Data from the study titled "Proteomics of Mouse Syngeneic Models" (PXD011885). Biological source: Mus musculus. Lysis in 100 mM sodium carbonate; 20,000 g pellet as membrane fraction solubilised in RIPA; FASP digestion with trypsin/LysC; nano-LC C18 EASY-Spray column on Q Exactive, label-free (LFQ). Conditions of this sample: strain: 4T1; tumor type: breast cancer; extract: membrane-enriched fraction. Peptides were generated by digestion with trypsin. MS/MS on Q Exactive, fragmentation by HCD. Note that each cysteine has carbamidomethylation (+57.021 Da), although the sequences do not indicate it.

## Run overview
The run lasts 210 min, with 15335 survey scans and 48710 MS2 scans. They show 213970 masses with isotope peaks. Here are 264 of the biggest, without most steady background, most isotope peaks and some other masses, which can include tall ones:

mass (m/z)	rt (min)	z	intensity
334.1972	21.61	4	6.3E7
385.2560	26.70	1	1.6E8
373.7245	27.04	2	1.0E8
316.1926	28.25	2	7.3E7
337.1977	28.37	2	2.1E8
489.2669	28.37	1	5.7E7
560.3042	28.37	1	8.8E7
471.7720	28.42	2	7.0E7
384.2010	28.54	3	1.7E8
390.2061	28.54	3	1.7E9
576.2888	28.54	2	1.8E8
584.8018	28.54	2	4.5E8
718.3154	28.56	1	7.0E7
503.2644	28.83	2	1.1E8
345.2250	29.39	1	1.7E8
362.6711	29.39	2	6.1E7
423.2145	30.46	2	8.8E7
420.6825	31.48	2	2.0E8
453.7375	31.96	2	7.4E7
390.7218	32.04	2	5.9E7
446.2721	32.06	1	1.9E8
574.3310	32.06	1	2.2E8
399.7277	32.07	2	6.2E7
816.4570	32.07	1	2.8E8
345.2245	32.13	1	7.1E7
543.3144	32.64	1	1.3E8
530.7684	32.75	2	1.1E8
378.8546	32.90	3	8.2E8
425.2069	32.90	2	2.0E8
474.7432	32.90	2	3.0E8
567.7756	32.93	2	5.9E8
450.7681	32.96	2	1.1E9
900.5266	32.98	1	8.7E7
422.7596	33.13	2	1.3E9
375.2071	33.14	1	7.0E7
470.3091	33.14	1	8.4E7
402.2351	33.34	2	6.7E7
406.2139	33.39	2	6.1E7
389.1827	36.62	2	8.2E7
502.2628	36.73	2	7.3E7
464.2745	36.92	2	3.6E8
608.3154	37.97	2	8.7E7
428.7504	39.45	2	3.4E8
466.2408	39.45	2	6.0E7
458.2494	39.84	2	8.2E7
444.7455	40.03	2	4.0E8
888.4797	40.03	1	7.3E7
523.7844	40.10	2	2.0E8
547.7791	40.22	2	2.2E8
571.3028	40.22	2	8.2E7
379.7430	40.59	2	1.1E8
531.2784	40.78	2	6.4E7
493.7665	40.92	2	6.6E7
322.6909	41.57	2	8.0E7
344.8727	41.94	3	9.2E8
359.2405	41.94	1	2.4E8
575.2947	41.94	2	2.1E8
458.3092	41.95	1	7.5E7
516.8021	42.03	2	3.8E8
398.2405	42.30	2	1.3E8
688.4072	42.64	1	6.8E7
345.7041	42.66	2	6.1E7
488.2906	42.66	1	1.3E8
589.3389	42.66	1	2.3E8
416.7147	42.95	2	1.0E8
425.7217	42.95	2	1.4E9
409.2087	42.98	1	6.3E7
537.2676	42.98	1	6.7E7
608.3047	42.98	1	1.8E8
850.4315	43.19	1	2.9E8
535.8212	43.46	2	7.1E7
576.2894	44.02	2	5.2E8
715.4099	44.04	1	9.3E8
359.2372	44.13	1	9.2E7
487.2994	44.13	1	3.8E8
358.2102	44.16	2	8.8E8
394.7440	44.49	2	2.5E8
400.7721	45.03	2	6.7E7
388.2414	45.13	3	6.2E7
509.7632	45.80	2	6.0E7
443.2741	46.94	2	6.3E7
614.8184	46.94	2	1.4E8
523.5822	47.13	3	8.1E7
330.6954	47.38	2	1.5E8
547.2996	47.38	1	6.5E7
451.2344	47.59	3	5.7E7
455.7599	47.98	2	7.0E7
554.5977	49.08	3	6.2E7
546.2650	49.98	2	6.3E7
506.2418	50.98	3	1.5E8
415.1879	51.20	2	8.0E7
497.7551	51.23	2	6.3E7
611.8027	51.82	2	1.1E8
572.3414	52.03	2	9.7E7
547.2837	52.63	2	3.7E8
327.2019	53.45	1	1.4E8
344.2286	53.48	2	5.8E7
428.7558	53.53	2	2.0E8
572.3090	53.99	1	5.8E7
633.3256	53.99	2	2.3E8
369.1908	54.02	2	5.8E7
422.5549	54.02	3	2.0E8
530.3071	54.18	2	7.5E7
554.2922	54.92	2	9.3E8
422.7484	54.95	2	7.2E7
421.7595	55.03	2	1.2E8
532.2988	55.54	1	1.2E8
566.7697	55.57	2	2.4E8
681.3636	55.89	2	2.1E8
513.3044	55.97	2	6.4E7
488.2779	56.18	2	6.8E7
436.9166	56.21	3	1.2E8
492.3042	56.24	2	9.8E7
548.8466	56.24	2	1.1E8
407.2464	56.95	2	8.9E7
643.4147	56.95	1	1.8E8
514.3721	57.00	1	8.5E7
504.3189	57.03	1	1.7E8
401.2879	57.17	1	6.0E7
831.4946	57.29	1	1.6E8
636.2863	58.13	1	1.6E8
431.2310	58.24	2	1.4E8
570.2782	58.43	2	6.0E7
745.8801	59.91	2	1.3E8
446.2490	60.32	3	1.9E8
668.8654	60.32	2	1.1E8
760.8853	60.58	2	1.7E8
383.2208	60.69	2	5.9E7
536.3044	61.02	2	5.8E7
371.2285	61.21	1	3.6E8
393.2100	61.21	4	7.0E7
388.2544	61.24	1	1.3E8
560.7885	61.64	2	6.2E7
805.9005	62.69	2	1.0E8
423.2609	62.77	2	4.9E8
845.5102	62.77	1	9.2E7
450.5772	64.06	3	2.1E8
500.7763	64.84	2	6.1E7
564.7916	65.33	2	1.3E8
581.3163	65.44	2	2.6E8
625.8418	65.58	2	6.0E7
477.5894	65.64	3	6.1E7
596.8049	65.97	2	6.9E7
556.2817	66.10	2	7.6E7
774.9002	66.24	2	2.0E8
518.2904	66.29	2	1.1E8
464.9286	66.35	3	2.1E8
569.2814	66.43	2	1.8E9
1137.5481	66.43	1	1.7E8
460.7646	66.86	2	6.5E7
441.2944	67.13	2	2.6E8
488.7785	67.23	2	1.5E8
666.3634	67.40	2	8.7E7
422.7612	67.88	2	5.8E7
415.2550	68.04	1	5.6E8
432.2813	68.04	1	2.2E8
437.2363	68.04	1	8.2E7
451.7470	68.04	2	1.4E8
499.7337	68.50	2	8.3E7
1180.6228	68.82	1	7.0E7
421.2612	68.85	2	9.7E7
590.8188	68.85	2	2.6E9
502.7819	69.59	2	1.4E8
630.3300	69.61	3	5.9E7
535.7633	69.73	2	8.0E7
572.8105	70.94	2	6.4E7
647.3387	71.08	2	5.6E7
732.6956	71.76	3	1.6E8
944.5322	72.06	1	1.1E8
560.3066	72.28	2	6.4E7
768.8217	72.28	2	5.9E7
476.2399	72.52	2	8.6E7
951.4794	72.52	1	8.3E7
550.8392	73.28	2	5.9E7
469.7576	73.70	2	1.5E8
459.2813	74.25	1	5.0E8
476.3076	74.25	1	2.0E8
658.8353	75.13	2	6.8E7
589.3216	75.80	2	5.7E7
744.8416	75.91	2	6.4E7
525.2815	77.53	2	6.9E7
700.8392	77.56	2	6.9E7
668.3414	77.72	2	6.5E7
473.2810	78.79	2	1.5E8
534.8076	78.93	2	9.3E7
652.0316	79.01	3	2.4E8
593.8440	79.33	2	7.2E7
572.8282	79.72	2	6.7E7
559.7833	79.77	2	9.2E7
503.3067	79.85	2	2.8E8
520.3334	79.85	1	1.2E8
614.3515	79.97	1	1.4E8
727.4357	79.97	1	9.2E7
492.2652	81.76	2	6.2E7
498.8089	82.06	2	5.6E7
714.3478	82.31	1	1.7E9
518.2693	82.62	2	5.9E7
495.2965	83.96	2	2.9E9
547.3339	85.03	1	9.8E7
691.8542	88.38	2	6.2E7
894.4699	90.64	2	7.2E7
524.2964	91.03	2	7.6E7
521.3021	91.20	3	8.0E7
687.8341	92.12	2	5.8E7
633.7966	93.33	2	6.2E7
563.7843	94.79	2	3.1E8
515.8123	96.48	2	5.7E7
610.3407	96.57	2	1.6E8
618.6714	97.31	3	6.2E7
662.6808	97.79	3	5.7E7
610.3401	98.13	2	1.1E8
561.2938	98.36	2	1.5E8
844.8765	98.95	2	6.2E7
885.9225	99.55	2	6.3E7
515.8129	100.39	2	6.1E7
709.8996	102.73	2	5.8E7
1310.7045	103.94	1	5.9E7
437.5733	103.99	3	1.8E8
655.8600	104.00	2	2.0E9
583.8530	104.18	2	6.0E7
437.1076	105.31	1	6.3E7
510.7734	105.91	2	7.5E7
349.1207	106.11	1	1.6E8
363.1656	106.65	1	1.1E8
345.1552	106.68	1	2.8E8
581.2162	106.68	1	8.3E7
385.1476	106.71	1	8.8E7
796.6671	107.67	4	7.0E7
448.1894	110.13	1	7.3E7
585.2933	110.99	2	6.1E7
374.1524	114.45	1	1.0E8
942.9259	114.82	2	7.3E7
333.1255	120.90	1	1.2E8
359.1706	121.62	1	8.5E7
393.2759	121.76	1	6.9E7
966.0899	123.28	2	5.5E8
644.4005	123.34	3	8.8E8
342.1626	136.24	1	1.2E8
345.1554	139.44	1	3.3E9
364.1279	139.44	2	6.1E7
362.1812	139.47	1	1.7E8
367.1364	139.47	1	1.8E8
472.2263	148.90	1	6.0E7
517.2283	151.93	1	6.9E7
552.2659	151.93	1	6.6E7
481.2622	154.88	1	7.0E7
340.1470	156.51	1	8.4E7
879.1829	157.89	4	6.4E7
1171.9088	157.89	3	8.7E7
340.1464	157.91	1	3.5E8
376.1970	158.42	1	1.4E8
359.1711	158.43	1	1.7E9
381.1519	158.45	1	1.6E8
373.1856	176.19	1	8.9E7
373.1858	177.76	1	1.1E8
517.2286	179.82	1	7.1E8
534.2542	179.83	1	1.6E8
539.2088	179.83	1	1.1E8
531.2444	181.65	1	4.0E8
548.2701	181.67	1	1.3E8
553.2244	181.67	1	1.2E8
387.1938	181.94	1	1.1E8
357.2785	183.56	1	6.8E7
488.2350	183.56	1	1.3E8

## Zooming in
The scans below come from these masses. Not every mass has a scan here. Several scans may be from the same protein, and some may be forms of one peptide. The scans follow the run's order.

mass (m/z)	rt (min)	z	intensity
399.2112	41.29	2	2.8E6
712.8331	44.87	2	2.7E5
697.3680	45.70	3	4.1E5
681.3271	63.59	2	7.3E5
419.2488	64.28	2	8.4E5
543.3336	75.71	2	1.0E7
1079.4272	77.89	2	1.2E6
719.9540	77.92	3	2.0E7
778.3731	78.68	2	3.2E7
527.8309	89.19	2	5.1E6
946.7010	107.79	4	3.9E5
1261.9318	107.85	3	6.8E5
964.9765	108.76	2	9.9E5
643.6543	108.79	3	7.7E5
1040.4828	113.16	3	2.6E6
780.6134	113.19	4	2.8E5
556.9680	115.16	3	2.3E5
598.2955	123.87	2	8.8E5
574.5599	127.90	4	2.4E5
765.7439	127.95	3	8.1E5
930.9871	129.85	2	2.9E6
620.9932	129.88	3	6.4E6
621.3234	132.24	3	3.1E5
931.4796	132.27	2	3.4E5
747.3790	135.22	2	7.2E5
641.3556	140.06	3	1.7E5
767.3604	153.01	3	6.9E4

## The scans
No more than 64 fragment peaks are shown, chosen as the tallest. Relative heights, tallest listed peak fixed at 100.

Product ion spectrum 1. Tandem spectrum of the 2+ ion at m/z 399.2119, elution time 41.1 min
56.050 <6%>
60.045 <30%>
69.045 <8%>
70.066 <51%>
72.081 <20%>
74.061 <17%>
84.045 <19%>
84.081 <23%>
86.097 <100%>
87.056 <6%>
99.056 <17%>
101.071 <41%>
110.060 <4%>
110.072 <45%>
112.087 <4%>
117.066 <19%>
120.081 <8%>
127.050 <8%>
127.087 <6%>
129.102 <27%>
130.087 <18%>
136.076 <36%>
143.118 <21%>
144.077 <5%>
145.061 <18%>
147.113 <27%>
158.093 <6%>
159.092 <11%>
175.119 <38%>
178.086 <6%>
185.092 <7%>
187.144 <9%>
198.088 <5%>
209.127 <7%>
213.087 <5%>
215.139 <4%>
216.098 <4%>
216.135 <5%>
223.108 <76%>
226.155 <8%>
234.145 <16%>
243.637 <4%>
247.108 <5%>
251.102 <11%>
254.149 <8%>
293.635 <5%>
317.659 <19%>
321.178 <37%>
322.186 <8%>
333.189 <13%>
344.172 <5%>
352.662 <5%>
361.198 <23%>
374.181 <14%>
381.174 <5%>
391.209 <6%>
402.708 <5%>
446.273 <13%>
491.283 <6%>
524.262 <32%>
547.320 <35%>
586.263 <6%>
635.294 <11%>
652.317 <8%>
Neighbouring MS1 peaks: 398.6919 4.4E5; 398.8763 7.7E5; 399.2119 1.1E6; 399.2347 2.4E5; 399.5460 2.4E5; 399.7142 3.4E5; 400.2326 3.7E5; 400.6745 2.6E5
Fragment matches: {"a1": 60.05, "immonium T": 74.06, "immonium L/I": 86.10, "immonium R-NH3": 112.09, "immonium Y": 136.08, "y1-NH3": 158.09, "y1": 175.12, "a2": 223.11, "b2": 251.10, "y3": 333.19, "y4": 446.27, "y5": 547.32}
Likeliest peptide: SYTLTGR (45%)

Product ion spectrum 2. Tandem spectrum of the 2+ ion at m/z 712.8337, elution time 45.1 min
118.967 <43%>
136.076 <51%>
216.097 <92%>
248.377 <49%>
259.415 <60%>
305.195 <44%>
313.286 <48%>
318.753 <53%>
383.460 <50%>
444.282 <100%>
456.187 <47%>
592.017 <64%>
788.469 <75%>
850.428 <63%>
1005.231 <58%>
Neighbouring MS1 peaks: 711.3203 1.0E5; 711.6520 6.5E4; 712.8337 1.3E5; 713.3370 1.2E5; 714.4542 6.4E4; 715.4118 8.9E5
Fragment matches: {"immonium Y": 136.08, "b2": 216.10, "y4": 444.28, "y7": 850.43}
Likeliest peptide: TNETEYQDPTVK (90%)

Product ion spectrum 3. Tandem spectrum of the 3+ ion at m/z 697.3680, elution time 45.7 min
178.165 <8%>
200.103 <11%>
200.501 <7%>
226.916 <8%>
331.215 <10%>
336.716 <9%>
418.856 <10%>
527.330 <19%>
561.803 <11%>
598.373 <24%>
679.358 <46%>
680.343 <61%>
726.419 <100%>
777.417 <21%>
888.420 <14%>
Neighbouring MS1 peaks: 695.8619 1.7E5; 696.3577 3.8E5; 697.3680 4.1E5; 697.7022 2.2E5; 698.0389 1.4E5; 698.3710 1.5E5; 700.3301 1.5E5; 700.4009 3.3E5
Fragment matches: {"int AQ": 200.10, "b5": 527.33, "b6": 598.37, "b7": 726.42, "y8": 777.42}
Likeliest peptide: RASLVAQPSTSSQSVQTSGAK (60%)

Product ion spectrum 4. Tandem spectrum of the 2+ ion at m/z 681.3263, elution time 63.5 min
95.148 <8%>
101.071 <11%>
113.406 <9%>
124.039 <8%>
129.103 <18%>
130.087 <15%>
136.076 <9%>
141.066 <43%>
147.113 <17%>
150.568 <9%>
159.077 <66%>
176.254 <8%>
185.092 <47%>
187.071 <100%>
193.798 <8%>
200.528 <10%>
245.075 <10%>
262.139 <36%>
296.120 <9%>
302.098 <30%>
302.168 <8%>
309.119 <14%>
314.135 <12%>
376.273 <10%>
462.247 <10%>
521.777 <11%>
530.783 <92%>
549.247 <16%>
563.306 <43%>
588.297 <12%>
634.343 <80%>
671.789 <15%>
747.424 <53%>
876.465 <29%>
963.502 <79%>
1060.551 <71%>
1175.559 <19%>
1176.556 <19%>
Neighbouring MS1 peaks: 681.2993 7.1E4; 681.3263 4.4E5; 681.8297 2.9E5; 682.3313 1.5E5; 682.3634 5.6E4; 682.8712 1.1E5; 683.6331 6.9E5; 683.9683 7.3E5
Fragment matches: {"y1-H2O": 129.10, "y1-NH3": 130.09, "y1": 147.11, "a2": 159.08, "int PS": 185.09, "b2": 187.07, "int ED": 245.08, "y2": 262.14, "b3": 302.10, "int PSE": 314.14, "y10-H2O(2+)": 521.78, "y10(2+)": 530.78, "y5": 563.31, "y11(2+)": 588.30, "y6": 634.34, "y7": 747.42, "y8": 876.47, "y9": 963.50, "y10": 1060.55, "y11": 1175.56, "y11+i": 1176.56}
Likeliest peptide: GEDPSELATTVDK (99%)

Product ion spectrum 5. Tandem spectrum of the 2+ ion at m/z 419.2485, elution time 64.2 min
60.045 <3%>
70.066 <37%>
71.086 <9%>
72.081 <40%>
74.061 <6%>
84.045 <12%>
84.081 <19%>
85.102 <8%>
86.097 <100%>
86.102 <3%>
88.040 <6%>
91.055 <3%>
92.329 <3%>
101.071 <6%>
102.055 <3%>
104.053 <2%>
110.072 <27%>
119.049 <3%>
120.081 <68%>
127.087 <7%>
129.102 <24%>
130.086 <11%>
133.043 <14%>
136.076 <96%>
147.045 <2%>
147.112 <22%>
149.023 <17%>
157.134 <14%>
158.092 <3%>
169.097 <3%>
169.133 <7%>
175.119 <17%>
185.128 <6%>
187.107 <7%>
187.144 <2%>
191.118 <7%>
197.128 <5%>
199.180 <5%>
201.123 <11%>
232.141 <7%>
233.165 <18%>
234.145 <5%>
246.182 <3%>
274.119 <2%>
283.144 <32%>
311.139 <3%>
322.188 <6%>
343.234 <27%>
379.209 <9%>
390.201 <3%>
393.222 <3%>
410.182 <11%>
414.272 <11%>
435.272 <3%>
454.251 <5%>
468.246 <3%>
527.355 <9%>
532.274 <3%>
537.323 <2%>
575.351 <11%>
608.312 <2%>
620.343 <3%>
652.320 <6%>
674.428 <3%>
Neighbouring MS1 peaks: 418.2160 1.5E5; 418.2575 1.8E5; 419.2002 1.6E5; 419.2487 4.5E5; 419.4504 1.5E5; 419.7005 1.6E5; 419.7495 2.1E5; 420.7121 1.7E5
Fragment matches: {"immonium P": 70.07, "immonium V": 72.08, "immonium K-NH3": 84.08, "immonium L/I": 86.10, "immonium F": 120.08, "y1-H2O": 129.10, "y1-NH3": 130.09, "immonium Y": 136.08, "y1": 147.11, "int IA-CO": 157.13, "int AP": 169.10, "int PV-CO": 169.13, "int IA": 185.13, "int PV": 197.13, "y2": 246.18, "a2": 283.14, "b2": 311.14, "y3": 343.23, "y4": 414.27, "y5": 527.36, "y6": 674.43}
Likeliest peptide: YFIAPVK (99%)

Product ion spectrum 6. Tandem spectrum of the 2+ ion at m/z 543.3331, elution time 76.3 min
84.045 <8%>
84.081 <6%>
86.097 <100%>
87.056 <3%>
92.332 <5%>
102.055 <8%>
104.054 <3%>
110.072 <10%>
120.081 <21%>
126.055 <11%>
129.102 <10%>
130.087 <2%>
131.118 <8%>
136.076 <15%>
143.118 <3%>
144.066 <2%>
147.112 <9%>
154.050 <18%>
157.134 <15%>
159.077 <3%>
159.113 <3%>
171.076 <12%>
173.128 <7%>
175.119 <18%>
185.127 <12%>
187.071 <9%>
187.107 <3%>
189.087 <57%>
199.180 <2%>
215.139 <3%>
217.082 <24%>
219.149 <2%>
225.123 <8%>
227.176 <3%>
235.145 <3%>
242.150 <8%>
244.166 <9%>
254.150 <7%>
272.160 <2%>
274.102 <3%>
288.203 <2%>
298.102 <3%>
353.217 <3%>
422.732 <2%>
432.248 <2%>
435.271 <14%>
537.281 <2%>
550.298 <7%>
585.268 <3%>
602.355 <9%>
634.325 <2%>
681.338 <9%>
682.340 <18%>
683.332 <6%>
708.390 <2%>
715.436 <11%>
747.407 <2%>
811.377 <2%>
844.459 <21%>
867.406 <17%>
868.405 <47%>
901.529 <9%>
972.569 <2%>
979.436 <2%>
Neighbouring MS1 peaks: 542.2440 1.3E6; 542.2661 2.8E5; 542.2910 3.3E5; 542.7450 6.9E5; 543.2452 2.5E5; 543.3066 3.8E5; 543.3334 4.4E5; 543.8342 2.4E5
Fragment matches: {"immonium K-NH3": 84.08, "immonium L/I": 86.10, "y1-H2O": 129.10, "y1-NH3": 130.09, "y1": 147.11, "a2": 157.13, "b2": 185.13, "y2": 244.17, "b3-H2O": 254.15, "b3": 272.16, "b4-H2O": 353.22, "y4": 432.25, "y6": 602.36, "y7": 715.44, "y9": 901.53, "y10": 972.57}
Likeliest peptide: IASVLGISTPK (99%)
Apparently also in the isolation window: SEGEMDFLR (2+), giving y1 175.12, b2 217.08, b3 274.10, y2 288.20, y3 435.27, y4 550.30, y5 681.34, y7 867.41

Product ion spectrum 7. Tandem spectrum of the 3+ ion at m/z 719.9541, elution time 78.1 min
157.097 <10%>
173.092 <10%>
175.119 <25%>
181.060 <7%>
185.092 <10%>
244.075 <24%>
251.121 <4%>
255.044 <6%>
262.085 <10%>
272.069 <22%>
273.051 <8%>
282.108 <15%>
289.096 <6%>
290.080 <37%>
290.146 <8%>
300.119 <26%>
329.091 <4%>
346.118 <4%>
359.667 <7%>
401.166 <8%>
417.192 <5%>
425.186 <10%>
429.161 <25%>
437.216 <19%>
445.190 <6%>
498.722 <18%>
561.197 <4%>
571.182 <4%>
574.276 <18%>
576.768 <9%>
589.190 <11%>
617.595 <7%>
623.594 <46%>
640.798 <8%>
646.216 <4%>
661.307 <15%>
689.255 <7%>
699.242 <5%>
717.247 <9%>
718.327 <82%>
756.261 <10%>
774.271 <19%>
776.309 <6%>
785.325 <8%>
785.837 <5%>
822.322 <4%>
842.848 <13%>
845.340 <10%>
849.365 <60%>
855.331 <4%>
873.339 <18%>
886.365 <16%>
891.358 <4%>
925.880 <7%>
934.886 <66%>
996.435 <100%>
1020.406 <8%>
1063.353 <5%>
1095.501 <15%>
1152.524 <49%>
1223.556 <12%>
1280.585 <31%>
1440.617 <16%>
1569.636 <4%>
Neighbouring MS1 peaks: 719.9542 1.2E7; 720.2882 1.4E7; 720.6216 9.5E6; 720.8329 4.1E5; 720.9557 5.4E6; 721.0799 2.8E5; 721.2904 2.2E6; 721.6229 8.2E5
Fragment matches: {"int GV": 157.10, "y1": 175.12, "int PS": 185.09, "a2": 262.09, "b2-H2O": 272.07, "int PSD-H2O": 282.11, "int CGA": 289.10, "b2": 290.08, "y2": 290.15, "int PSD": 300.12, "int CGAG": 346.12, "y6(2+)": 359.67, "y7(2+)": 425.19, "int PSDE": 429.16, "y3": 437.22, "y8(2+)": 498.72, "a5": 561.20, "b5-H2O": 571.18, "y4": 574.28, "y10(2+)": 576.77, "b5": 589.19, "y17(3+)": 623.59, "y12(2+)": 640.80, "int PSDECG": 646.22, "y5": 661.31, "y6": 718.33, "y14(2+)": 785.33, "y15(2+)": 842.85, "y7": 849.37, "y16(2+)": 886.37, "y17-H2O(2+)": 925.88, "y17(2+)": 934.89, "y8": 996.44, "b10": 1063.35, "y9": 1095.50, "y10": 1152.52, "y11": 1223.56, "y12": 1280.59, "y13": 1440.62, "y14": 1569.64}
Likeliest peptide: ECPSDECGAGVFMGSHFDR (99%)

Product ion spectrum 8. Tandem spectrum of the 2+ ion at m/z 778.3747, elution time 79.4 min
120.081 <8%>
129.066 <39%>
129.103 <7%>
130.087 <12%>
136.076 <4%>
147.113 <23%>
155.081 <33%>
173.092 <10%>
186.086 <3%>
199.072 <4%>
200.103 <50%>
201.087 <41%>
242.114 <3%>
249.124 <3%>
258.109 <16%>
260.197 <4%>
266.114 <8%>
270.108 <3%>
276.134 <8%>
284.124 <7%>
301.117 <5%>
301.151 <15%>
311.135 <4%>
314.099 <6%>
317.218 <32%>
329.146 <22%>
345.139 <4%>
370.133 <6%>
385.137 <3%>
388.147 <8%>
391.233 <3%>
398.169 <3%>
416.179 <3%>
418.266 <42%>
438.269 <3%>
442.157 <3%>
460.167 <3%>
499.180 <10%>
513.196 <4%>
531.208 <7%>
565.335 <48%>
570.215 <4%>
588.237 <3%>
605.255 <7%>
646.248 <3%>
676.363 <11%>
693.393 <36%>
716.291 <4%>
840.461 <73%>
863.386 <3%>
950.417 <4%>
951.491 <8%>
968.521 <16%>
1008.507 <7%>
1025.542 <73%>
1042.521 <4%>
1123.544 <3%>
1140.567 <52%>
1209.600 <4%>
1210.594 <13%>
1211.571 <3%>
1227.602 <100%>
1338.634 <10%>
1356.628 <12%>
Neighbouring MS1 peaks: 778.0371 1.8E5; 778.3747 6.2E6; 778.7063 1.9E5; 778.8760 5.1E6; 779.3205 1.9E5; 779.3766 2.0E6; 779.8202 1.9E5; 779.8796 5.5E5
Fragment matches: {"immonium F": 120.08, "b2": 129.07, "y1-H2O": 129.10, "y1-NH3": 130.09, "y1": 147.11, "int AE-CO": 173.09, "int GQ": 186.09, "b3": 200.10, "int AE": 201.09, "int FT": 249.12, "int GAE": 258.11, "y2": 260.20, "int QF": 276.13, "a4": 301.15, "b4-H2O": 311.14, "y3": 317.22, "b4": 329.15, "int GAES": 345.14, "int SDGQ": 388.15, "b5-H2O": 398.17, "b5": 416.18, "y4": 418.27, "b6-H2O": 513.20, "b6": 531.21, "y5": 565.34, "b7-H2O": 570.22, "y6-NH3": 676.36, "y6": 693.39, "b8": 716.29, "y7": 840.46, "y8-NH3": 951.49, "y8": 968.52, "y9-NH3": 1008.51, "y9": 1025.54, "y10-NH3": 1123.54, "y10": 1140.57, "y11-H2O": 1209.60, "y11": 1227.60, "y12-H2O": 1338.63}
Likeliest peptide: AGAESDGQFQFTGIK (99%)

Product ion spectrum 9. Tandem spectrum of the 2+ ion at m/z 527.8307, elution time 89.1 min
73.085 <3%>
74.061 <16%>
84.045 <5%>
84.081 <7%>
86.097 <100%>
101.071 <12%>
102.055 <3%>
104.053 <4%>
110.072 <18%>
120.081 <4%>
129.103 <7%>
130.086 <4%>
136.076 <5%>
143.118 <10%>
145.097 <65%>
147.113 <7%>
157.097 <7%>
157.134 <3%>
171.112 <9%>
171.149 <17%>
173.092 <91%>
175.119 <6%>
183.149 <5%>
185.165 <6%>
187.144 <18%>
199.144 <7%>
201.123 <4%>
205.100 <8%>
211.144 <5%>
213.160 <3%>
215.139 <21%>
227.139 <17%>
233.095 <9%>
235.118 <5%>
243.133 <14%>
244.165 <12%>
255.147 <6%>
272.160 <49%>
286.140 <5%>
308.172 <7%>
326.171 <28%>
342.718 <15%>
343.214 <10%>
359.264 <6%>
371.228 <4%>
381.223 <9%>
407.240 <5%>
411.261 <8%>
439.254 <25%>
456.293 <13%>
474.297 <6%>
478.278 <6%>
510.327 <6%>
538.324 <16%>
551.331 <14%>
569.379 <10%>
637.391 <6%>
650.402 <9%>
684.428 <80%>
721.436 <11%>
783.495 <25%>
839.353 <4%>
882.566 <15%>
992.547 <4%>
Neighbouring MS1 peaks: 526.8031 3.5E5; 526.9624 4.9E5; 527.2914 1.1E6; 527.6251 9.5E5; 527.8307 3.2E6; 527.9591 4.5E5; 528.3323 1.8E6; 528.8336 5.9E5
Fragment matches: {"a1": 74.06, "immonium K-NH3": 84.08, "immonium L/I": 86.10, "y1-H2O": 129.10, "y1-NH3": 130.09, "int AV-CO": 143.12, "a2": 145.10, "y1": 147.11, "int AV": 171.11, "int VV-CO": 171.15, "b2": 173.09, "int PL-CO": 183.15, "int LV-CO": 185.17, "int VV": 199.14, "int PL": 211.14, "int LV": 213.16, "a3": 244.17, "b3": 272.16, "int PLD": 326.17, "y6(2+)": 342.72, "y3": 359.26, "b4": 371.23, "int PLDL": 439.25, "int PLDLV": 538.32, "y6": 684.43, "y7": 783.50, "y8": 882.57}
Likeliest peptide: TAVVPLDLVK (99%)

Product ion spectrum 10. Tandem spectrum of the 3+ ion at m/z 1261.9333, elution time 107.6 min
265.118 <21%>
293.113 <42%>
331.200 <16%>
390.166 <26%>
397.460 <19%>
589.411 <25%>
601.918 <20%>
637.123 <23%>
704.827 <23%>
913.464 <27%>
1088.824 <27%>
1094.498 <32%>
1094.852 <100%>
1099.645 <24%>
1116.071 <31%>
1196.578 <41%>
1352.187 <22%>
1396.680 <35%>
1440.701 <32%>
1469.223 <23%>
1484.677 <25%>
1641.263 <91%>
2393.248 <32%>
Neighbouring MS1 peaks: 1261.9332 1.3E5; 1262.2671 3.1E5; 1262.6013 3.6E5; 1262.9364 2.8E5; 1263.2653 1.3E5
Fragment matches: {"a2": 265.12, "b2": 293.11, "y3": 331.20, "b3": 390.17, "y8": 913.46, "y11": 1196.58, "b28(2+)": 1484.68, "y31(2+)": 1641.26}
Likeliest peptide: YEPIPFSASMNESTPTGITDHIAQGPEPNLEESPK (60%)

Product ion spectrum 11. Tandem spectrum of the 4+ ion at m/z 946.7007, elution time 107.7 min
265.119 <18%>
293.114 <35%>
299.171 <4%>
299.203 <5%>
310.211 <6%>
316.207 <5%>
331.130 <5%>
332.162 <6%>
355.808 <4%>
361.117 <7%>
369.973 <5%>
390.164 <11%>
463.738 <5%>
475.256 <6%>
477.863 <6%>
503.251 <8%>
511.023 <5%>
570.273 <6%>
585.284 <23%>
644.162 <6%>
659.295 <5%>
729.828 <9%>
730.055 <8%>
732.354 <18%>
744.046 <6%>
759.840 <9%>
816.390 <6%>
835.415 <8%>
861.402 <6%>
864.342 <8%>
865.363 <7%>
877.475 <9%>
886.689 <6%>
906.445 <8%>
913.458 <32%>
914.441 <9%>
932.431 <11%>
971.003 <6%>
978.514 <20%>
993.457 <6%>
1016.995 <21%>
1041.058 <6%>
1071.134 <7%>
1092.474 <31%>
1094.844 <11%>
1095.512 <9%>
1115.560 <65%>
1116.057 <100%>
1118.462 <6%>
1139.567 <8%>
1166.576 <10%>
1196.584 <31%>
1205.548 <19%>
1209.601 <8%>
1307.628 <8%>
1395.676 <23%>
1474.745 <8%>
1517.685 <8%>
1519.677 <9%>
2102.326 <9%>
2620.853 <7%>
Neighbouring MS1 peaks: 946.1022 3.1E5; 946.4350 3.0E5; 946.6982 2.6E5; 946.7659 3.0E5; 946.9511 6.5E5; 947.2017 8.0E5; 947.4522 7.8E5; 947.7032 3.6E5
Fragment matches: {"a2": 265.12, "b2": 293.11, "int PFS": 332.16, "b3": 390.16, "a4": 475.26, "b4": 503.25, "y10(2+)": 570.27, "y21(3+)": 744.05, "b7-H2O": 816.39, "y8": 913.46, "y21(2+)": 1115.56, "y21(2+)+i": 1116.06, "y10": 1139.57, "y11": 1196.58, "y23(2+)": 1209.60, "y12-NH3": 1307.63, "y13": 1395.68}
Likeliest peptide: YEPIPFSASMNESTPTGITDHIAQGPEPNLEESPK (90%)

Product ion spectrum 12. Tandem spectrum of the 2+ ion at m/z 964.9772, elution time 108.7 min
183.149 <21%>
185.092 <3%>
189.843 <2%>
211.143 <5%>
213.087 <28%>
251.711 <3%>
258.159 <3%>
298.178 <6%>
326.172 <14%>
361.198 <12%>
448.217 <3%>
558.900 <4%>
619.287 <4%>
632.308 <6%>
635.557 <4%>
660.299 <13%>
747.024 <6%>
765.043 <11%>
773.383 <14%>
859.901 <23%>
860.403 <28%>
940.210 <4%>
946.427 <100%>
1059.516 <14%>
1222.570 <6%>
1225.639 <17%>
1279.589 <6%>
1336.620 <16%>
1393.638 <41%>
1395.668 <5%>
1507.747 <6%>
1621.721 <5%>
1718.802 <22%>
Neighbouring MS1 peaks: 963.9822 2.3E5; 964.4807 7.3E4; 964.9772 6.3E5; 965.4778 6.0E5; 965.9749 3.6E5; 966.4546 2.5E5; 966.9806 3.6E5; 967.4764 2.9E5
Fragment matches: {"a2": 183.15, "int PD-CO": 185.09, "b2": 211.14, "int PD": 213.09, "int IPD": 326.17, "y2": 361.20, "y4": 619.29, "y11-NH3(2+)": 660.30, "y15(2+)": 859.90, "y15(2+)+i": 860.40, "y7": 946.43, "y8": 1059.52, "y9": 1222.57, "y10": 1279.59, "y11": 1336.62, "y12": 1393.64, "y14": 1621.72, "y15": 1718.80}
Likeliest peptide: PIPDIGGGYIPTEEEWR (99%)

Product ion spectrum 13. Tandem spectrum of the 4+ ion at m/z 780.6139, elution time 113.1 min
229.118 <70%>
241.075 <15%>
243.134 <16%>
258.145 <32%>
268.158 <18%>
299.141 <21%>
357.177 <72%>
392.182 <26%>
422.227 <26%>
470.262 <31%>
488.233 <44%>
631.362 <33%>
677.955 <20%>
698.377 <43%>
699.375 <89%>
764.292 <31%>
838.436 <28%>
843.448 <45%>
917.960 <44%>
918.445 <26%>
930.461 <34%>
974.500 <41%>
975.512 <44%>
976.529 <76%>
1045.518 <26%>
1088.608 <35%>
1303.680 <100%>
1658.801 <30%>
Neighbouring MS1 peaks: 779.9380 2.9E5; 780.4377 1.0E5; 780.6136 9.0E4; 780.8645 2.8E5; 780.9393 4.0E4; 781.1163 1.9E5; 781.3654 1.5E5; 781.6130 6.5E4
Fragment matches: {"b2": 229.12, "int EI": 243.13, "y2-H2O": 258.15, "b3": 392.18, "y7(2+)": 422.23, "y5": 631.36, "y7": 843.45, "y16(2+)": 917.96, "y8": 930.46, "y17(2+)": 974.50, "y11": 1303.68}
Likeliest peptide: DIYYNNMEEICGGEKPYLSPDILEEK (90%)

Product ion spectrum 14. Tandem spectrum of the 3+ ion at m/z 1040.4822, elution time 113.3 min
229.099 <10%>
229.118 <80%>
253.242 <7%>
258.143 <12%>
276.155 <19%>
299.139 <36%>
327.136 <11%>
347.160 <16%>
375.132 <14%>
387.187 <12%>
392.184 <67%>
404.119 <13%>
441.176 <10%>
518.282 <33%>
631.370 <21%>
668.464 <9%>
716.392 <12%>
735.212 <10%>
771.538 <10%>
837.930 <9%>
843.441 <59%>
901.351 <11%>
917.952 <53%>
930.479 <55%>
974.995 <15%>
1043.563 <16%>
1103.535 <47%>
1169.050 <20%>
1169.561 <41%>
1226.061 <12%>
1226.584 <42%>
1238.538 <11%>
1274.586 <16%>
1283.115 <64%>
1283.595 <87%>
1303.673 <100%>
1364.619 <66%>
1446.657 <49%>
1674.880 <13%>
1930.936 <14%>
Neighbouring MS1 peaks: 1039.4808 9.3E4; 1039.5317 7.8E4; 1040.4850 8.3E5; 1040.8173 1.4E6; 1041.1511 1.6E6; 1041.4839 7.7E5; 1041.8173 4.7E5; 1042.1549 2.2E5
The same neutral mass as scan 13, in a different charge state and at about the same time. Recurring here: that scan's b2, b3, y5, y7, y8, y11 and y16(2+).
Fragment matches: {"b2": 229.12, "y2-H2O": 258.14, "y2": 276.16, "int YY-CO": 299.14, "int YY": 327.14, "int NME": 375.13, "y3-H2O": 387.19, "b3": 392.18, "int YYN": 441.18, "y4": 518.28, "y5": 631.37, "y12(2+)": 716.39, "y15(2+)": 837.93, "y7": 843.44, "y16(2+)": 917.95, "y8": 930.48, "y9": 1043.56, "y19(2+)": 1103.54, "y20(2+)": 1169.05, "y20(2+)+i": 1169.56, "y21(2+)": 1226.06, "y22-NH3(2+)": 1274.59, "y22(2+)": 1283.12, "y11": 1303.67, "y23(2+)": 1364.62, "y15": 1674.88, "y17-NH3": 1930.94}
Likeliest peptide: DIYYNNMEEICGGEKPYLSPDILEEK (99%)

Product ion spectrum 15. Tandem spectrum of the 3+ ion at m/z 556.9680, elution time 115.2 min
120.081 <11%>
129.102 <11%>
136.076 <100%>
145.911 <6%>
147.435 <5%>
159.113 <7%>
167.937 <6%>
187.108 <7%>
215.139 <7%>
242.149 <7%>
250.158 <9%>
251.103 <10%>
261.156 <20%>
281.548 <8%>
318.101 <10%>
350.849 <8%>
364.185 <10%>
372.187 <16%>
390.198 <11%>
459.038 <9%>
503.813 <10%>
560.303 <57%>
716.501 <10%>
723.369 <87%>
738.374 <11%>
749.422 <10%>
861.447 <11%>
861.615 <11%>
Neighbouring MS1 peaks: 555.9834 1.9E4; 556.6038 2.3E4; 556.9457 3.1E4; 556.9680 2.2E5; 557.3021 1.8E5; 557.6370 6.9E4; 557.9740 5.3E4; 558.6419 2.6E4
Fragment matches: {"y1-H2O": 129.10, "immonium Y": 136.08, "a2": 159.11, "b2": 187.11, "int LQ": 242.15, "int SY": 251.10, "y2": 261.16, "int SYL": 364.19, "y3-H2O": 372.19, "y3": 390.20, "y5": 560.30, "y6": 723.37}
Likeliest peptide: VSYLLQEIYGIENK (90%)

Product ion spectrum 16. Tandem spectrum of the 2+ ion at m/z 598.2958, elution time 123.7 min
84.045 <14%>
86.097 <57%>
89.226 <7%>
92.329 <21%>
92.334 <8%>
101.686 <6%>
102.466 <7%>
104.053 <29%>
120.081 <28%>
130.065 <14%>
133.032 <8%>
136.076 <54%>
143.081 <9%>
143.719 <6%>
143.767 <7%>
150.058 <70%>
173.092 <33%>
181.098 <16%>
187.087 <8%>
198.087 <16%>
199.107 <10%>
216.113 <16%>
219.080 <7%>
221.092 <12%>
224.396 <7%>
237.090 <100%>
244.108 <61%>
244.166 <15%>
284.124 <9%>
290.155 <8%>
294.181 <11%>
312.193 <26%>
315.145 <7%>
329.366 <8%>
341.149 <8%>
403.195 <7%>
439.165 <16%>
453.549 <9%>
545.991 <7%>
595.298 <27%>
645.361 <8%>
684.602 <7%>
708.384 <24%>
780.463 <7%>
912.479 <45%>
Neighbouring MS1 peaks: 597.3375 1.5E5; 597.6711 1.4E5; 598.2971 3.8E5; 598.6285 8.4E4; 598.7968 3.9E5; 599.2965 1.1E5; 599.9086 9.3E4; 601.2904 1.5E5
Fragment matches: {"immonium L/I": 86.10, "immonium M": 104.05, "immonium Y": 136.08, "y1": 150.06, "int PT-H2O": 181.10, "int PT": 199.11, "a2": 216.11, "y2-H2O": 219.08, "int GY": 221.09, "y2": 237.09, "b2": 244.11, "int PTL-H2O": 294.18, "int PTL": 312.19, "b3": 315.15, "y4-H2O": 439.17, "int PTLIGY": 645.36}
Likeliest peptide: GWAPTLIGYSM (60%)

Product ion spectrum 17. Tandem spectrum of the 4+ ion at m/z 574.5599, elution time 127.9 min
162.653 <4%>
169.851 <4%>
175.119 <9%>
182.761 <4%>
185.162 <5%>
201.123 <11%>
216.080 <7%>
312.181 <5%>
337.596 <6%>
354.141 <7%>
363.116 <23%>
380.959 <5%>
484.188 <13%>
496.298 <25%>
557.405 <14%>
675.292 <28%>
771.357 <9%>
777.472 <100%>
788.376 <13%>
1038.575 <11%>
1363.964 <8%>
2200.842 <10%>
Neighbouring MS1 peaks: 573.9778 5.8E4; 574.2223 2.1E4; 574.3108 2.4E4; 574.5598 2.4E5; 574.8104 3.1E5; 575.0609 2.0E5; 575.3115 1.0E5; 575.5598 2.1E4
Fragment matches: {"y1": 175.12, "y2": 312.18, "b3": 363.12, "y4": 496.30, "b6": 675.29, "b7-NH3": 771.36, "y7": 777.47, "b7": 788.38, "y9": 1038.58}
Likeliest peptide: CMALAQLLVEQNFPAIAIHR (90%)

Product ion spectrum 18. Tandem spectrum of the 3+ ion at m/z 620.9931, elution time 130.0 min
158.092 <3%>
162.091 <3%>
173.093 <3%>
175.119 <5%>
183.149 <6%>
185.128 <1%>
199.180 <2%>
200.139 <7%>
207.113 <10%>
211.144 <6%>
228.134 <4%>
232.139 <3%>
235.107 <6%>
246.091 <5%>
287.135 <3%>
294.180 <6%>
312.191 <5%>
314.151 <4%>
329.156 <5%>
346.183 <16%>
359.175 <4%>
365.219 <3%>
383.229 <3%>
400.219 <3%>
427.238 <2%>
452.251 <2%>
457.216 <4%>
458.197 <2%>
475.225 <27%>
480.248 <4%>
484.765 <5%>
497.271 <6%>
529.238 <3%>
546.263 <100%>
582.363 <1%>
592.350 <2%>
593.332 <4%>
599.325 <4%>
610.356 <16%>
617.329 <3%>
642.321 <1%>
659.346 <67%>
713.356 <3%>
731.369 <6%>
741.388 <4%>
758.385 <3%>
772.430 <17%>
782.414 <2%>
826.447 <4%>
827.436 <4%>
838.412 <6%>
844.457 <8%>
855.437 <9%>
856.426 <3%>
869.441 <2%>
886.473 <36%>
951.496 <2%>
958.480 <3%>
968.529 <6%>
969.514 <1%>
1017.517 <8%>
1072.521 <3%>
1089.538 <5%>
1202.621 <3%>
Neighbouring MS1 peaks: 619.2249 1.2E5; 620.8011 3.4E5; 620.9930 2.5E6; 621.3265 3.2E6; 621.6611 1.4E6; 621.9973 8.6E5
Fragment matches: {"y1-NH3": 158.09, "int TA": 173.09, "y1": 175.12, "int PL-CO": 183.15, "int LA": 185.13, "int NL-CO": 200.14, "a2": 207.11, "int PL": 211.14, "int NL": 228.13, "y2": 232.14, "b2": 235.11, "int MN": 246.09, "int TAN": 287.14, "int PLT-H2O": 294.18, "int PLT": 312.19, "b3-H2O": 314.15, "y3-NH3": 329.16, "y3": 346.18, "int NLM": 359.18, "int PLTA": 383.23, "int LTAN": 400.22, "y4-H2O": 457.22, "y4-NH3": 458.20, "y4": 475.23, "int PLTAN": 497.27, "y5-NH3": 529.24, "y5": 546.26, "int PLTANL": 610.36, "b6": 617.33, "y6-NH3": 642.32, "y6": 659.35, "b7-H2O": 713.36, "b7": 731.37, "y7": 772.43, "b8-H2O": 826.45, "b8-NH3": 827.44, "b8": 844.46, "y8-NH3": 869.44, "y8": 886.47, "y9": 1017.52, "b10-NH3": 1072.52, "b10": 1089.54, "b11": 1202.62}
Likeliest peptide: FSPLTANLMNLLAENGR (99%)

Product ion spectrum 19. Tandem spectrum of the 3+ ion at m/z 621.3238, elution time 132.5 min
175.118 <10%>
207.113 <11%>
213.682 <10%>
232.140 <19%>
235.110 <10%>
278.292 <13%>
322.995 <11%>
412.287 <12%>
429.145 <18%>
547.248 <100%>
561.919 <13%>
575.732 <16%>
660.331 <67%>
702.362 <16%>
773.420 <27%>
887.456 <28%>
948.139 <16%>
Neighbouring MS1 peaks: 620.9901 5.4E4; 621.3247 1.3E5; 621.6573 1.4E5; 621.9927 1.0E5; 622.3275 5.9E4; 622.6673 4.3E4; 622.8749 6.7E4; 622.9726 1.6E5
Relative to scan 18, the neutral mass is about 0.99 Da heavier. Recurring here: scan 18's b2, y1 and y2. Shifted by that mass: that scan's y5 to 547.25, y6 to 660.33, y7 to 773.42, y8 to 887.46.
Fragment matches: {"y1": 175.12, "a2": 207.11, "y2": 232.14, "b2": 235.11, "y5": 547.25, "y6": 660.33, "y7": 773.42, "y8": 887.46}
Likeliest peptide: FSPLTANLMNLLAEN(deam)GR (90%)

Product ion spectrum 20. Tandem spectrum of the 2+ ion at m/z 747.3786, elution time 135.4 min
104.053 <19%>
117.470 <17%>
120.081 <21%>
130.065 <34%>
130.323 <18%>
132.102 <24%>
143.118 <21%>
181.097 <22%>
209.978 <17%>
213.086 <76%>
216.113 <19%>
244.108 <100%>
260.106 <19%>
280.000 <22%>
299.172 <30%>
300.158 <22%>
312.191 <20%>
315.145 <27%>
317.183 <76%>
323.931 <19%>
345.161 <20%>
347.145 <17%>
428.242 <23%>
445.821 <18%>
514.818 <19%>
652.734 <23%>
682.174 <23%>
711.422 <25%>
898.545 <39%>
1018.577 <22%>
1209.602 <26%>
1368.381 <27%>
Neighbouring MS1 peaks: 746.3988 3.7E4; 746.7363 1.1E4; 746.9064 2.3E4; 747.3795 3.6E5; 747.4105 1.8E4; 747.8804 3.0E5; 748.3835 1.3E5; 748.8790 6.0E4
Fragment matches: {"immonium M": 104.05, "y1": 132.10, "a2": 216.11, "b2": 244.11, "y3-H2O": 299.17, "y3-NH3": 300.16, "int PTL": 312.19, "b3": 315.15, "y3": 317.18}
Likeliest peptide: GWAPTLIGYSMQGL (60%)

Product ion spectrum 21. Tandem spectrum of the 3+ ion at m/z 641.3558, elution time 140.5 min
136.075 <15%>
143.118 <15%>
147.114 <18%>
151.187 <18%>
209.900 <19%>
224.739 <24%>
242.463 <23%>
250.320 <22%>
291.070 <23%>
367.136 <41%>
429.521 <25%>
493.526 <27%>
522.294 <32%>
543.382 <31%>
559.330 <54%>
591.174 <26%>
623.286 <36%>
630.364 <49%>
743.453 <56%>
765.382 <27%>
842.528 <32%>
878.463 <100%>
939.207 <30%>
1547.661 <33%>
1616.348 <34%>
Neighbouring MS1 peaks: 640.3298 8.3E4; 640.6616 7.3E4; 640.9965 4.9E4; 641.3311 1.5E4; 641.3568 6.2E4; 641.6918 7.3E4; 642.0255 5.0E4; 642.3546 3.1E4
Fragment matches: {"y1": 147.11, "b5": 522.29, "y5": 559.33, "y6": 630.36, "y7": 743.45, "y8": 842.53, "b8": 878.46}
Likeliest peptide: IPPDVLQDMAVIAPMLAK (90%)

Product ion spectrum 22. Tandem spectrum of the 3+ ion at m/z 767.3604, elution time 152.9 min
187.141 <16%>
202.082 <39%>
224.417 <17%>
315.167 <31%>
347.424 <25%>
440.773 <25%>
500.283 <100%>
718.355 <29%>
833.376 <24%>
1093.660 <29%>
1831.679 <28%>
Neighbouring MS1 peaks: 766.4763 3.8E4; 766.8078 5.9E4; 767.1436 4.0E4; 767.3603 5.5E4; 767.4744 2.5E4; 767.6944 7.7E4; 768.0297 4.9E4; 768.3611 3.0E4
Fragment matches: {"b2": 202.08, "b3": 315.17, "y4": 500.28, "y6": 718.36, "y7": 833.38}
Likeliest peptide: SNIMTLLFQCMQDSMPEVR (90%)

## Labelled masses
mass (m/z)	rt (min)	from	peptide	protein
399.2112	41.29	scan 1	SYTLTGR (only a guess)	Atp5mk, if the peptide is right
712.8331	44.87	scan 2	TNETEYQDPTVK	Micu2
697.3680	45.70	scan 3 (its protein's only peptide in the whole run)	RASLVAQPSTSSQSVQTSGAK (uncertain)	Saysd1, if the peptide is right (rests on one peptide)
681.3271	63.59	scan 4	GEDPSELATTVDK	Lemd2
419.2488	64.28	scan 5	YFIAPVK	Lamc1
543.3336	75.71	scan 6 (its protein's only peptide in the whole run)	IASVLGISTPK	Srp54c (rests on one peptide)
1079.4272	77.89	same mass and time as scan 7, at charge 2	ECPSDECGAGVFMGSHFDR	Rps27a
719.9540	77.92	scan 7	ECPSDECGAGVFMGSHFDR	Rps27a
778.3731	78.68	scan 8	AGAESDGQFQFTGIK	Atp5mk
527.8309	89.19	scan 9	TAVVPLDLVK	Slc25a3
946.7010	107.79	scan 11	YEPIPFSASMNESTPTGITDHIAQGPEPNLEESPK	Ociad1
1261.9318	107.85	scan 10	YEPIPFSASMNESTPTGITDHIAQGPEPNLEESPK (uncertain)	Ociad1, if the peptide is right
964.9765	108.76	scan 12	PIPDIGGGYIPTEEEWR	Ociad1
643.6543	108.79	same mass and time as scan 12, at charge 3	PIPDIGGGYIPTEEEWR	Ociad1
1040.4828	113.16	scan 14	DIYYNNMEEICGGEKPYLSPDILEEK	Atl3
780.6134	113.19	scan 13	DIYYNNMEEICGGEKPYLSPDILEEK	Atl3
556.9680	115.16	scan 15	VSYLLQEIYGIENK	Mgrn1 (or a close relative)
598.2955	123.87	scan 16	GWAPTLIGYSM (uncertain)	Slc25a3, if the peptide is right
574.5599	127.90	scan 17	CMALAQLLVEQNFPAIAIHR	Ddx39a
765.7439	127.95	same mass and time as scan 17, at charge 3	CMALAQLLVEQNFPAIAIHR	Ddx39a
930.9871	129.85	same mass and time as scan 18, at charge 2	FSPLTANLMNLLAENGR	Atp5po
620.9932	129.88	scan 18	FSPLTANLMNLLAENGR	Atp5po
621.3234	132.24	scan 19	FSPLTANLMNLLAEN(deam)GR	Atp5po
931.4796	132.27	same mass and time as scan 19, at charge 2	FSPLTANLMNLLAEN(deam)GR	Atp5po
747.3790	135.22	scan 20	GWAPTLIGYSMQGL (uncertain)	Slc25a3, if the peptide is right
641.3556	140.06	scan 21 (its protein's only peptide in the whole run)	IPPDVLQDMAVIAPMLAK	Tpst1 (rests on one peptide)
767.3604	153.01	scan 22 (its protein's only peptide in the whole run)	SNIMTLLFQCMQDSMPEVR	Tnpo2 (rests on one peptide)

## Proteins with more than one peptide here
- Scans 11 and 12: 2 peptides of OCIA domain-containing protein 1 (Ociad1, Q9CRD0). These scans cover residues 17-33 and 161-195 of its 247 residues. Scan 10 may belong here too.